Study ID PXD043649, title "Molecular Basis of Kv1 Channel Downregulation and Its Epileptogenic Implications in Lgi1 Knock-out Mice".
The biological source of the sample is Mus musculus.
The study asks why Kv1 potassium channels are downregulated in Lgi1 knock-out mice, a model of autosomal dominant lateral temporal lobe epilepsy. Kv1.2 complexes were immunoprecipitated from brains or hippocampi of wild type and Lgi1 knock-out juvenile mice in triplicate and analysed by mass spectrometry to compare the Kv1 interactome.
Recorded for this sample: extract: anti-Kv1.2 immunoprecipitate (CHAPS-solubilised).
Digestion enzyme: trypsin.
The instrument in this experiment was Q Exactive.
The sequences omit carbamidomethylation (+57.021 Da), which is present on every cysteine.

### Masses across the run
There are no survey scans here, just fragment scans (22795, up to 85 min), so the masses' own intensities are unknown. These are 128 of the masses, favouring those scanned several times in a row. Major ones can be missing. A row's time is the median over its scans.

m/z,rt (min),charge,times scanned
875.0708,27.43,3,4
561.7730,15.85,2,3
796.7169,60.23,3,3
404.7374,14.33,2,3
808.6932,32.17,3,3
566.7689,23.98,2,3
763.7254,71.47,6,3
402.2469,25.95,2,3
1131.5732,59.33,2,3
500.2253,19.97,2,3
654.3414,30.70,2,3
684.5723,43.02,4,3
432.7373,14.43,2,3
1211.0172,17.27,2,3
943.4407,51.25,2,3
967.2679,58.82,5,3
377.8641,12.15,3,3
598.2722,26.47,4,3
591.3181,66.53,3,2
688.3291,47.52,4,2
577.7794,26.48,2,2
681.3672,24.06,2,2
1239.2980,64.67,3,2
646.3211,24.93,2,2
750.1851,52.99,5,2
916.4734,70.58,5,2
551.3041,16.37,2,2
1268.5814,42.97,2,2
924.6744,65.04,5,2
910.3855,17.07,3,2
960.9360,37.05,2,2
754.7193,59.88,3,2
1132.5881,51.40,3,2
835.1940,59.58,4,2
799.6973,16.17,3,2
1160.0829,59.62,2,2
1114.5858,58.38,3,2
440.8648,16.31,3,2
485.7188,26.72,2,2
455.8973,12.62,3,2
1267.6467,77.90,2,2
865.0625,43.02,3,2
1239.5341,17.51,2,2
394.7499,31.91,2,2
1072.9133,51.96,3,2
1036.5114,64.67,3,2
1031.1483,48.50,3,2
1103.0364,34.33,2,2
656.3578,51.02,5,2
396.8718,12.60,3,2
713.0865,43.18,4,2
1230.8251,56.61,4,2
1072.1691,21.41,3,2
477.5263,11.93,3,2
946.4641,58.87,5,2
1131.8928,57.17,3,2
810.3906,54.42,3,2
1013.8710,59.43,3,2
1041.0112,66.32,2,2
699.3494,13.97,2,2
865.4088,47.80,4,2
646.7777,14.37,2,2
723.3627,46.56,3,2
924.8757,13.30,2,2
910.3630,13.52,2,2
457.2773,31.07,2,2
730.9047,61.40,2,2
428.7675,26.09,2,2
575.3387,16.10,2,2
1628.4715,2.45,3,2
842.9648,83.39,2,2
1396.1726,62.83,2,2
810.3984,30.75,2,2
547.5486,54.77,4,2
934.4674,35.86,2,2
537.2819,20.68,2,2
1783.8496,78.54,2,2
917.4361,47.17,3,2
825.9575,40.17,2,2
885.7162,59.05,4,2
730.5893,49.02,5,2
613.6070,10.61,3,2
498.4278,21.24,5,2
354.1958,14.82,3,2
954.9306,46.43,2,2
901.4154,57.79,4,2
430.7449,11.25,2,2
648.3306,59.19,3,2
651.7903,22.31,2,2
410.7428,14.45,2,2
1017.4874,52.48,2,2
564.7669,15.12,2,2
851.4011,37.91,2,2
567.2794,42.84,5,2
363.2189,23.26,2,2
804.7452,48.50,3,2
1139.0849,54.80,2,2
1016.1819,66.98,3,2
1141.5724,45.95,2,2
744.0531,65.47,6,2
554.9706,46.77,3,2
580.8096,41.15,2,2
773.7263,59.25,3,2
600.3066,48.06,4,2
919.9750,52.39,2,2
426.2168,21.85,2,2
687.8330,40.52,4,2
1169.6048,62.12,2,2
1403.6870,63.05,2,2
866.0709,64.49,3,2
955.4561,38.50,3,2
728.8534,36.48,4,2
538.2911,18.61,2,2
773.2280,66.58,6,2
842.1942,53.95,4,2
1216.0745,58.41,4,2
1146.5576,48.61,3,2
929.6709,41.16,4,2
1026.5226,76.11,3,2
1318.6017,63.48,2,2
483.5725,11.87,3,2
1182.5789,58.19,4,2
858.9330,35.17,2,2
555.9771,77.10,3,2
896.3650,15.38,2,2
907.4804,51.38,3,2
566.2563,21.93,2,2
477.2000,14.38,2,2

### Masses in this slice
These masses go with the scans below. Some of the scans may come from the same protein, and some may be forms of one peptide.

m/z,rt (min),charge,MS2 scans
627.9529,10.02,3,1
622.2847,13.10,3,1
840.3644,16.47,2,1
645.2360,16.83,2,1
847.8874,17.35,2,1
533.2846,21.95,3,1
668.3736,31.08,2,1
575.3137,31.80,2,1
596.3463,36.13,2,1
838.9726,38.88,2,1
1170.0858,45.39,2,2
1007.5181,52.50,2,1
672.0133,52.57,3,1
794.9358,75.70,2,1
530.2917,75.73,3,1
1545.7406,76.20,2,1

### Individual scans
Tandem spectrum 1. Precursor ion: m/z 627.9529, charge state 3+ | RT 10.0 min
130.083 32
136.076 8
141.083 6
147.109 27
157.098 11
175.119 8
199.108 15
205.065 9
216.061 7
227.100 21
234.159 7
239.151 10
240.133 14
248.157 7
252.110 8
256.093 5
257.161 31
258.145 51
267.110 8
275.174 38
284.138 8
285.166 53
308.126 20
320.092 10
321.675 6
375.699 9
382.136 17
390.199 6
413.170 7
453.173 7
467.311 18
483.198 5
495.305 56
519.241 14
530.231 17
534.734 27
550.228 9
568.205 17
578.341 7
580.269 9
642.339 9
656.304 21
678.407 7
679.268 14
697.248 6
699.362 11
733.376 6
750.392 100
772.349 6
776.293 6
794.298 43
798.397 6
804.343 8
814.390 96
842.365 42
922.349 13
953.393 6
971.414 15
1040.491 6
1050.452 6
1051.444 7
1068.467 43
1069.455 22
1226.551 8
Ion assignments:
275.174: y2
390.199: y3
519.241: y4
656.304: y5
842.365: y7
971.414: y8
1068.467: y9
534.734: y9^2+
285.166: b2
495.305: b4
248.157: b4^2+
642.339: b5
321.675: b5^2+
699.362: b6
814.390: b7
1040.491: b9
1226.551: b11
804.343: b14^2+
257.161: y2-H2O
258.145: y2-NH3
413.170: y7-NH3^2+
953.393: y8-H2O
1050.452: y9-H2O
1051.444: y9-NH3
239.151: b4-H2O^2+
578.341: b5-CH4SO
750.392: b7-CH4SO
467.311: a4
205.065: internal-M[+15.9949]G
267.110: internal-EH
320.092: internal-M[+15.9949]GD
382.136: internal-HED
453.173: internal-EGEH
530.231: internal-PLM[+15.9949]GD
550.228: internal-PEGEH
679.268: internal-PEGEHE
Candidate peptides:
- RQPLM[+15.9949]GDPEGEHEDQK (0.99)

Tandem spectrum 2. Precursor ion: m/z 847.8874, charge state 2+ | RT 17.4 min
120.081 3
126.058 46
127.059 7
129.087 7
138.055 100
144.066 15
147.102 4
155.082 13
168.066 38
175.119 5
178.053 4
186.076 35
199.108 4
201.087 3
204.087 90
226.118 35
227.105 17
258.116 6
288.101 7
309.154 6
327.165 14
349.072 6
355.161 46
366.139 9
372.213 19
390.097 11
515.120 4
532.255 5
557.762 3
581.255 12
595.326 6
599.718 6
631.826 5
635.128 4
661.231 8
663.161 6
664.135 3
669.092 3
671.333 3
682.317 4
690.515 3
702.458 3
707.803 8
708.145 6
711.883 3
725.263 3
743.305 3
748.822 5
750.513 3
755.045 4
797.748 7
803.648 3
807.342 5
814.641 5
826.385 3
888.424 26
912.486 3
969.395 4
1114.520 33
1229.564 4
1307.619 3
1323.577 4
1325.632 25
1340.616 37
Ion assignments:
532.255: y4
888.424: y8
1114.520: y10
557.762: y10^2+
1340.616: y12
155.082: b2
226.118: b3
355.161: b4
581.255: b6
327.165: a4
Candidate peptides:
- PGAEPEPEPSTACPQK (0.90)

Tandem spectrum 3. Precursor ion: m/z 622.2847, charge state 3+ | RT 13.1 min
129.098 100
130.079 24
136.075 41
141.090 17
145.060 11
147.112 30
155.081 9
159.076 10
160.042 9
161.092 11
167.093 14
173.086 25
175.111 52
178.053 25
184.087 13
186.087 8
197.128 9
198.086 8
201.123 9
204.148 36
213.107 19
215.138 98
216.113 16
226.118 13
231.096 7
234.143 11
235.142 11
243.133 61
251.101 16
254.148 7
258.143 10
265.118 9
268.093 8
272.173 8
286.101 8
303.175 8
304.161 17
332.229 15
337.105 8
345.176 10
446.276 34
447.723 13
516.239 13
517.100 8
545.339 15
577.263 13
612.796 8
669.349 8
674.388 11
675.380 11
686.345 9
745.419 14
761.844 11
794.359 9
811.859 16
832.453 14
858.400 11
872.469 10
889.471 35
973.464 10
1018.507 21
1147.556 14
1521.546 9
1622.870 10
Ion assignments:
147.112: y1
332.229: y3
446.276: y4
545.339: y5
674.388: y6
745.419: y7
832.453: y8
889.471: y9
1018.507: y10
1147.556: y11
811.859: y16^2+
243.133: b2
215.138: a2
Candidate peptides:
- LETSDGDEEGSAEVNKGK (0.99)

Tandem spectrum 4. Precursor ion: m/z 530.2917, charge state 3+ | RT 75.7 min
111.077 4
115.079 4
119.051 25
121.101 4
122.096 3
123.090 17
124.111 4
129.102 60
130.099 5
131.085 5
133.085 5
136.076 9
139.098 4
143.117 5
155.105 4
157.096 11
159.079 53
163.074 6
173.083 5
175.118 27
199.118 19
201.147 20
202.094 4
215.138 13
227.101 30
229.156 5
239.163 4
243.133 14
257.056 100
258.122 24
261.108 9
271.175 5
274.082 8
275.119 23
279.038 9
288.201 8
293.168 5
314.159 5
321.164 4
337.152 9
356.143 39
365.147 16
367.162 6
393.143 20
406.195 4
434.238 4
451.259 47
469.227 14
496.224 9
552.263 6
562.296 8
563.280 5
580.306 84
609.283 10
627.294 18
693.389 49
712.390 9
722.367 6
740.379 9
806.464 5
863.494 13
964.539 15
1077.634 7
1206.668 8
Ion assignments:
175.118: y1
288.201: y2
451.259: y3
580.306: y4
693.389: y5
863.494: y7
964.539: y8
1206.668: y10
157.096: b2
271.175: y2-NH3
434.238: y3-NH3
562.296: y4-H2O
563.280: y4-NH3
129.102: a2
356.143: internal-PEE
406.195: internal-LEY
469.227: internal-PEEL
627.294: internal-PEELTG
136.076: Y immonium
Candidate peptides:
- GVPEELTGLLEYLR (0.99)

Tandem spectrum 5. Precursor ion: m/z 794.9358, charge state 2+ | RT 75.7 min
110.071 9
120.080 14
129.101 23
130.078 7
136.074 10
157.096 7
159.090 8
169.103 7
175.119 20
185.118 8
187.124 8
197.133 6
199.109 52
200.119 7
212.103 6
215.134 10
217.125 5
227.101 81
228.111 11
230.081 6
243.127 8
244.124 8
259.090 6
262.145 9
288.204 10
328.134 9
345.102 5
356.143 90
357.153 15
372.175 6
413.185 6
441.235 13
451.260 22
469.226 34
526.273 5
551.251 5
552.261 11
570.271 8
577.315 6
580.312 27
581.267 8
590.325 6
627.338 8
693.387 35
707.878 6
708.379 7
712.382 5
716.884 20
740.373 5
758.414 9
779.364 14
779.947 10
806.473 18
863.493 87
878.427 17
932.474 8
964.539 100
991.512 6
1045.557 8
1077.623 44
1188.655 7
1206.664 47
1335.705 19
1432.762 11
The same neutral mass as scan 4, in a different charge state and at about the same time. Shared peaks include scan 4's b2, y1, y2, y3, y5, y7, y8 and y10.
Ion assignments:
175.119: y1
288.204: y2
451.260: y3
693.387: y5
806.473: y6
863.493: y7
964.539: y8
1077.623: y9
1206.664: y10
1335.705: y11
1432.762: y12
716.884: y12^2+
157.096: b2
1188.655: y10-H2O
707.878: y12-H2O^2+
129.101: a2
199.109: internal-PE-CO
227.101: internal-PE
259.090: internal-EE
356.143: internal-PEE
372.175: internal-EEL
469.226: internal-PEEL
570.271: internal-PEELT
136.074: Y immonium
708.379: y12-H2O^2+ isotope
Candidate peptides:
- GVPEELTGLLEYLR (0.99)

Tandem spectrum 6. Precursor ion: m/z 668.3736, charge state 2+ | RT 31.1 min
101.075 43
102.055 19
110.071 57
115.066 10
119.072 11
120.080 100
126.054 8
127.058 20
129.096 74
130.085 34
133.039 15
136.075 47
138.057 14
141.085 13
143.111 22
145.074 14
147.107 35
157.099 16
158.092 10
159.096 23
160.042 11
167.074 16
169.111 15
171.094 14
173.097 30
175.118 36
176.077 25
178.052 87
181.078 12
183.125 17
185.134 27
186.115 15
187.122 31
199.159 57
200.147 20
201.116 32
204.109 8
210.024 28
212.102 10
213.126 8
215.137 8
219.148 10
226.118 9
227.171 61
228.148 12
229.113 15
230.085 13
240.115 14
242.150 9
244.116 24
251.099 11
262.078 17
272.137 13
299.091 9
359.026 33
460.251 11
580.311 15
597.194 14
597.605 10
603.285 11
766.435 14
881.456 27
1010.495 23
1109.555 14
Ion assignments:
175.118: y1
766.435: y7
881.456: y8
1010.495: y9
1109.555: y10
158.092: y1-NH3
102.055: E immonium
110.071: H immonium
Candidate peptides:
- LLVEN[+0.9840]GANVHIR (0.85)
- another sequence or form (0.15)

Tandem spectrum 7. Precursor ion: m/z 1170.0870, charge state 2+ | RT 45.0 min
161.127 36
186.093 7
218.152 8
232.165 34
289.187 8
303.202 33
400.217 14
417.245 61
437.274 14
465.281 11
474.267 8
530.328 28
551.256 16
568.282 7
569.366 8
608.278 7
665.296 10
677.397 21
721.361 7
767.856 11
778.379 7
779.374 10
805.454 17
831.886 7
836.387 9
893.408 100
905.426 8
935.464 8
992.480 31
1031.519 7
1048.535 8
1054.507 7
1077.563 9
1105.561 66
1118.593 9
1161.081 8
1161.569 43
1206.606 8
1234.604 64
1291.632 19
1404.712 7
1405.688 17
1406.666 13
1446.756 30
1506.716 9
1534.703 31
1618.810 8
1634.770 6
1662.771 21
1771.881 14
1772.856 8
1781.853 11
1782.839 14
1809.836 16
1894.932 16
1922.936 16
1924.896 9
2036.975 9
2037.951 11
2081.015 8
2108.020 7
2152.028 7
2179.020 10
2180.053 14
Ion assignments: no assignments
Candidate peptides: unassigned

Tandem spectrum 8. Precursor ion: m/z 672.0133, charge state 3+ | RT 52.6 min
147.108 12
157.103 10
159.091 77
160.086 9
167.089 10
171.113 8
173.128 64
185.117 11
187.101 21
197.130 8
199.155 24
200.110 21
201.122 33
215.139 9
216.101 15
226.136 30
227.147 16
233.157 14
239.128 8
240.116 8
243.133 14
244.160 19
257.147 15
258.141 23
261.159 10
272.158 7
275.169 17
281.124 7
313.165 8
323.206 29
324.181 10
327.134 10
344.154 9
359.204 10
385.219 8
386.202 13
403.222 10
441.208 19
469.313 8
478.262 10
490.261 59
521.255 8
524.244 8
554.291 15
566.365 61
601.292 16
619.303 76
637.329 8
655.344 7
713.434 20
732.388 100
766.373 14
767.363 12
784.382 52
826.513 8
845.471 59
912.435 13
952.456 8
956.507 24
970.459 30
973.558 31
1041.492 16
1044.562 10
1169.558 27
Ion assignments:
275.169: y2
490.261: y4
619.303: y5
732.388: y6
845.471: y7
1044.562: y9
554.291: b5
655.344: b6
784.382: b7
970.459: b8
1041.492: b9
1169.558: b10
258.141: y2-NH3
385.219: y3-H2O
386.202: y3-NH3
601.292: y5-H2O
956.507: y8-NH3
478.262: y8-H2O^2+
637.329: b6-H2O
766.373: b7-H2O
952.456: b8-H2O
215.139: internal-LE-CO
243.133: internal-LE
344.154: internal-QSQ
441.208: internal-PQSQ
159.091: W immonium
Candidate peptides:
- LPQSQTEWAQLLESQQK (0.98)

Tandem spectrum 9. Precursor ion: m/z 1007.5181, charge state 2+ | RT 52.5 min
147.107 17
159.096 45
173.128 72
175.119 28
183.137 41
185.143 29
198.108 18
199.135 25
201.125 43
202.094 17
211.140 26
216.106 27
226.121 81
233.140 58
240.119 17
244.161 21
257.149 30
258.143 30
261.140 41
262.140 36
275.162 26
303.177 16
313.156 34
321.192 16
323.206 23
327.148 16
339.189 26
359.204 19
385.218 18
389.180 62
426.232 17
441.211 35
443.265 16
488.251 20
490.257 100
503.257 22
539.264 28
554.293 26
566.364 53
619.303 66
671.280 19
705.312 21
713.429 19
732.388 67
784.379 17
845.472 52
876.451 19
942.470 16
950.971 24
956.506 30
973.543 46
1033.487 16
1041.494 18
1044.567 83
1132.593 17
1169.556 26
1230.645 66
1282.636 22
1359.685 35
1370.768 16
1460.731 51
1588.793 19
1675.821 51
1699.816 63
Same neutral mass as scan 8, at another charge and at about the same time. The peaks in common include scan 8's b7, b9, b10, y4, y5, y6, y7 and y9.
Ion assignments:
490.257: y4
619.303: y5
732.388: y6
845.472: y7
1044.567: y9
1230.645: y10
1359.685: y11
1460.731: y12
1588.793: y13
1675.821: y14
950.971: y16^2+
211.140: b2
426.232: b4
554.293: b5
784.379: b7
1041.494: b9
1169.556: b10
1282.636: b11
258.143: y2-NH3
385.218: y3-H2O
956.506: y8-NH3
942.470: y16-NH3^2+
321.192: b3-H2O
441.211: internal-PQSQ
Candidate peptides:
- LPQSQTEWAQLLESQQK (0.99)

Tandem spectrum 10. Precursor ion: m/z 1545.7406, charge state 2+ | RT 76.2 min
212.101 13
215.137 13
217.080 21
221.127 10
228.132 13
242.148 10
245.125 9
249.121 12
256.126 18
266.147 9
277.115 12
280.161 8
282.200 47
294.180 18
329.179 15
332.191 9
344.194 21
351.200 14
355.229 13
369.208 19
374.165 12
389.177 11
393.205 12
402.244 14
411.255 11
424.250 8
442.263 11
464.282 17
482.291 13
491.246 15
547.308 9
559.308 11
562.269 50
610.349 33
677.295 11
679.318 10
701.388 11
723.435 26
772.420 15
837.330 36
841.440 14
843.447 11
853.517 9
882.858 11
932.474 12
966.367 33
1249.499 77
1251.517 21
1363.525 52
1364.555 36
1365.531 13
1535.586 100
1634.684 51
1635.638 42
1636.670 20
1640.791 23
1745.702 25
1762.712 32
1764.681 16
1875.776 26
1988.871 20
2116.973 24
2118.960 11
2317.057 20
Ion assignments:
402.244: y3
562.269: y4
677.295: y5
837.330: y6
966.367: y7
1249.499: y9
1363.525: y10
1535.586: y12
1634.684: y13
1762.712: y14
1875.776: y15
1988.871: y16
2116.973: y17
2317.057: y19
215.137: b2
491.246: b4
701.388: b6
772.420: b7
1745.702: y14-NH3
344.194: b3-H2O
841.440: b8-H2O
212.101: internal-NP
221.127: internal-TF-CO
228.132: internal-QV
242.148: internal-LQ
249.121: internal-TF
277.115: internal-FE
329.179: internal-SLQ
355.229: internal-LQL
369.208: internal-PLAS
374.165: internal-FEP
442.263: internal-SLQL
482.291: internal-PLASL
610.349: internal-PLASLQ
Candidate peptides:
- LTFEPLASLQLLQVGDNPWECDCNLR via the M+2 peak (0.95)

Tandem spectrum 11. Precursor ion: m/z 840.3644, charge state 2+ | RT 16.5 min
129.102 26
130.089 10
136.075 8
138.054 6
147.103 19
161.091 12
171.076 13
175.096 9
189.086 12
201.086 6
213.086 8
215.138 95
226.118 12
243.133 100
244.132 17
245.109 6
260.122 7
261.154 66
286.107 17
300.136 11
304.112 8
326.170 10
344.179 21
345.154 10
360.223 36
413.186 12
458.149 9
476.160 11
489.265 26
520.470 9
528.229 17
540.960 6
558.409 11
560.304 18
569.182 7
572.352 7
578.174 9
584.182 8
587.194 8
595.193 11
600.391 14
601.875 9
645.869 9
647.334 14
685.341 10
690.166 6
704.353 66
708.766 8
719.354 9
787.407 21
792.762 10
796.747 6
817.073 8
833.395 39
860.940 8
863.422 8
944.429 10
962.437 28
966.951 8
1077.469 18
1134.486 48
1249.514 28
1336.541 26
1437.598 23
Relative to scan 3, this peptide measures about 185.12 Da lighter. Recurring here: that scan's b2. Moved by the same mass: that scan's y4 to 261.154 (y2 here), y5 to 360.223 (y3 here), y6 to 489.265 (y4 here), y7 to 560.304 (y5 here), y8 to 647.334 (y6 here).
Ion assignments:
261.154: y2
360.223: y3
489.265: y4
560.304: y5
647.334: y6
704.353: y7
833.395: y8
962.437: y9
1077.469: y10
1134.486: y11
1249.514: y12
1336.541: y13
1437.598: y14
243.133: b2
344.179: b3
129.102: y1-H2O
244.132: y2-NH3
944.429: y9-H2O
326.170: b3-H2O
528.229: b5-H2O
215.138: a2
161.091: internal-TS-CO
171.076: internal-TS-H2O
189.086: internal-TS
201.086: internal-AE
304.112: internal-TSD
Candidate peptides:
- LETSDGDEEGSAEVNK (0.99)

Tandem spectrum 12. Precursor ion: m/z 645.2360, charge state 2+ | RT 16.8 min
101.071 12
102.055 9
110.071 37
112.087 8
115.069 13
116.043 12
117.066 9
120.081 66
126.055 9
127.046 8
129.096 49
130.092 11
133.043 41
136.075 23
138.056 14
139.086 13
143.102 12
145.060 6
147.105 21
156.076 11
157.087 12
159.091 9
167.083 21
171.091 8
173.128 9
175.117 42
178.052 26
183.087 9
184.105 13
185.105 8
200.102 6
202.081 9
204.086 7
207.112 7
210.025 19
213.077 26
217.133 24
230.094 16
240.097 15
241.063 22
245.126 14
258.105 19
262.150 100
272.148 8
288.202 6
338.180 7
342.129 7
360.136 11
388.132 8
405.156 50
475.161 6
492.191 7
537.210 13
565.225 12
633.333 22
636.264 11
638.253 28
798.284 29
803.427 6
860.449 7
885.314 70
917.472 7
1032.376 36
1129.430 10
Ion assignments:
175.117: y1
262.150: y2
537.210: y4
638.253: y5
798.284: y6
885.314: y7
1032.376: y8
1129.430: y9
565.225: y9^2+
405.156: b3
492.191: b4
245.126: y2-NH3
133.043: a1
230.094: a2
112.087: R-NH3 immonium
120.081: F immonium
Candidate peptides:
- CPFSCTCDSR (0.99)

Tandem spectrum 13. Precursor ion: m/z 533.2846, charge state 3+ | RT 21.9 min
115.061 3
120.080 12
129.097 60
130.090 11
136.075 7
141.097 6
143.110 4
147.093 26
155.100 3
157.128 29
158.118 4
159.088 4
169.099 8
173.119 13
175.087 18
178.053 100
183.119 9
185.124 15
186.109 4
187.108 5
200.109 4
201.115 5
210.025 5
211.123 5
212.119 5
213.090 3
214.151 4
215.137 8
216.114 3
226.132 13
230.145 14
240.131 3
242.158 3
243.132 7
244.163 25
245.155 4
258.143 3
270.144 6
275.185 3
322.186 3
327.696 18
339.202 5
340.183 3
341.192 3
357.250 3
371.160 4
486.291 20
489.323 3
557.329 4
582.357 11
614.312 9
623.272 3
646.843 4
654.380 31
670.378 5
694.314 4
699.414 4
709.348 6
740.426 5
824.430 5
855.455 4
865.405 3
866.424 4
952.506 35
Ion assignments:
244.163: y2
357.250: y3
582.357: y5
740.426: y7
855.455: y8
952.506: y9
646.843: y12-H2O^2+
270.144: b3-H2O
Candidate peptides:
- SSIETKPDASPQLPK (0.90)

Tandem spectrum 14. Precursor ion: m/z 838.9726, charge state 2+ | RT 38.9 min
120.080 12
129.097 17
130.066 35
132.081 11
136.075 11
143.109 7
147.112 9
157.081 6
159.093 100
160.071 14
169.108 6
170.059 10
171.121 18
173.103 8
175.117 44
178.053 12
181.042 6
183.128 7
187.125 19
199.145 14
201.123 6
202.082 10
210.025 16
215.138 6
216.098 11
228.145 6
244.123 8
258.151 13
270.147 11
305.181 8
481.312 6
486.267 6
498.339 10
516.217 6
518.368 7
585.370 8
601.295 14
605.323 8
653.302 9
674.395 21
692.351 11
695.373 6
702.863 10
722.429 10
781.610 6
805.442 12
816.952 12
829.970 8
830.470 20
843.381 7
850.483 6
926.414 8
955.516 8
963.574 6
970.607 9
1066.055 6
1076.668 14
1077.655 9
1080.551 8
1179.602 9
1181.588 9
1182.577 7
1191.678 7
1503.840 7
Ion assignments:
175.117: y1
498.339: y4
585.370: y5
722.429: y6
850.483: y7
963.574: y8
1076.668: y9
1191.678: y10
674.395: y11^2+
215.138: b2
486.267: b4
601.295: b5
955.516: b8
1179.602: b10
695.373: b12^2+
481.312: y4-NH3
829.970: parent-H2O^2+
830.470: parent-NH3^2+
Candidate peptides:
- TLDRDLLQHSPLLR (0.99)

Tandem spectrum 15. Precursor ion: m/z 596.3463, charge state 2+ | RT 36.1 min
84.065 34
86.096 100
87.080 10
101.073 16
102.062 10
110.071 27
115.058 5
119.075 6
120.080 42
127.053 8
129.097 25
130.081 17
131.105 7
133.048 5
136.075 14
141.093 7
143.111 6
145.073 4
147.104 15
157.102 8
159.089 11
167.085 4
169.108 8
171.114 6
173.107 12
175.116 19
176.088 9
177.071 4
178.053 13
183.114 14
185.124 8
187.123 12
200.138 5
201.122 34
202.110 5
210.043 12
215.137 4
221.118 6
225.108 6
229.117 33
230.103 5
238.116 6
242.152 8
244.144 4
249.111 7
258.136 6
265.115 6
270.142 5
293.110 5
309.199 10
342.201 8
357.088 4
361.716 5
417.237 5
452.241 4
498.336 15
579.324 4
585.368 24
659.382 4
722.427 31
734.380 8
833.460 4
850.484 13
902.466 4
Compared with scan 14, this peptide measures about 485.25 Da lighter. Shared peaks include scan 14's y1, y4, y5, y6 and y7.
Ion assignments:
175.116: y1
498.336: y4
585.368: y5
722.427: y6
361.716: y6^2+
850.484: y7
229.117: b2
342.201: b3
833.460: y7-NH3
201.122: a2
86.096: L/I immonium
110.071: H immonium
Candidate peptides:
- DLLQHSPLLR (0.99)

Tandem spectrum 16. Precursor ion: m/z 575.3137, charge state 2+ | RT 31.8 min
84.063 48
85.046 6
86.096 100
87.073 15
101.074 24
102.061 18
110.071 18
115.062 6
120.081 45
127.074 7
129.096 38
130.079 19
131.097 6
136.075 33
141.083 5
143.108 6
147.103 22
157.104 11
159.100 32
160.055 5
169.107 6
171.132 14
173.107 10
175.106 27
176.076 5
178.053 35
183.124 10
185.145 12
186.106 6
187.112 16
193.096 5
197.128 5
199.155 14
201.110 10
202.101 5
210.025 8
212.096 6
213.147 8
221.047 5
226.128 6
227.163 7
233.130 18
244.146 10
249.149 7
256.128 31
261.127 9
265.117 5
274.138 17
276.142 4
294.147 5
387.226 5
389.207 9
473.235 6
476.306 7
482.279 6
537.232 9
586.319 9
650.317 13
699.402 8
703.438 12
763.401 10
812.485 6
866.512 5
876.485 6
Ion assignments:
294.147: y2
537.232: y4
650.317: y5
763.401: y6
876.485: y7
274.138: b3
387.226: b4
473.235: y4-CH4SO
586.319: y5-CH4SO
699.402: y6-CH4SO
812.485: y7-CH4SO
256.128: b3-H2O
86.096: L/I immonium
Candidate peptides:
- SSVLLLDQM[+15.9949]K (0.99)

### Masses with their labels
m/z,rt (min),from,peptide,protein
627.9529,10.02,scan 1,RQPLM[+15.9949]GDPEGEHEDQK,Lrtm2
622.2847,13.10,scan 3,LETSDGDEEGSAEVNKGK,Trpv2
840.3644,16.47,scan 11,LETSDGDEEGSAEVNK,Trpv2
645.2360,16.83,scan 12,CPFSCTCDSR,Lrtm2
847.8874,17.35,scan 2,PGAEPEPEPSTACPQK,Lrtm2
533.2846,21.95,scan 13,SSIETKPDASPQLPK,Gramd1b
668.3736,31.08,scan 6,LLVEN[+0.9840]GANVHIR,Trpv2
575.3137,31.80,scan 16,SSVLLLDQM[+15.9949]K,Gramd1b
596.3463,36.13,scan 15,DLLQHSPLLR,Lrtm2
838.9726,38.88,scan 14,TLDRDLLQHSPLLR,Lrtm2
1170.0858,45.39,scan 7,unknown,-
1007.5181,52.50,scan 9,LPQSQTEWAQLLESQQK,Gramd1b
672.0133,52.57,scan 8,LPQSQTEWAQLLESQQK,Gramd1b
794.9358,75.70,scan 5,GVPEELTGLLEYLR,Trpv2
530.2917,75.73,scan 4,GVPEELTGLLEYLR,Trpv2
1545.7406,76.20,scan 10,LTFEPLASLQLLQVGDNPWECDCNLR via the M+2 peak,Lrtm2

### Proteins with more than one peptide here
- Scans 1, 2, 10, 12, 14 and 15: 6 peptides of Leucine-rich repeat and transmembrane domain-containing protein 2 (Lrtm2, Q8BGX3). These scans cover residues 39-48, 130-143, 182-207, 281-296 and 349-364 of its 370 residues.
- Scans 3, 4, 5, 6 and 11: 4 peptides of Transient receptor potential cation channel subfamily V member 2 (Trpv2, Q9WTR1). These scans cover residues 12-29, 82-95 and 177-188 of its 756 residues.
- Scans 8, 9, 13 and 16: 3 peptides of Protein Aster-B (Gramd1b, Q80TI0). These scans cover residues 265-279, 671-687 and 702-711 of its 738 residues.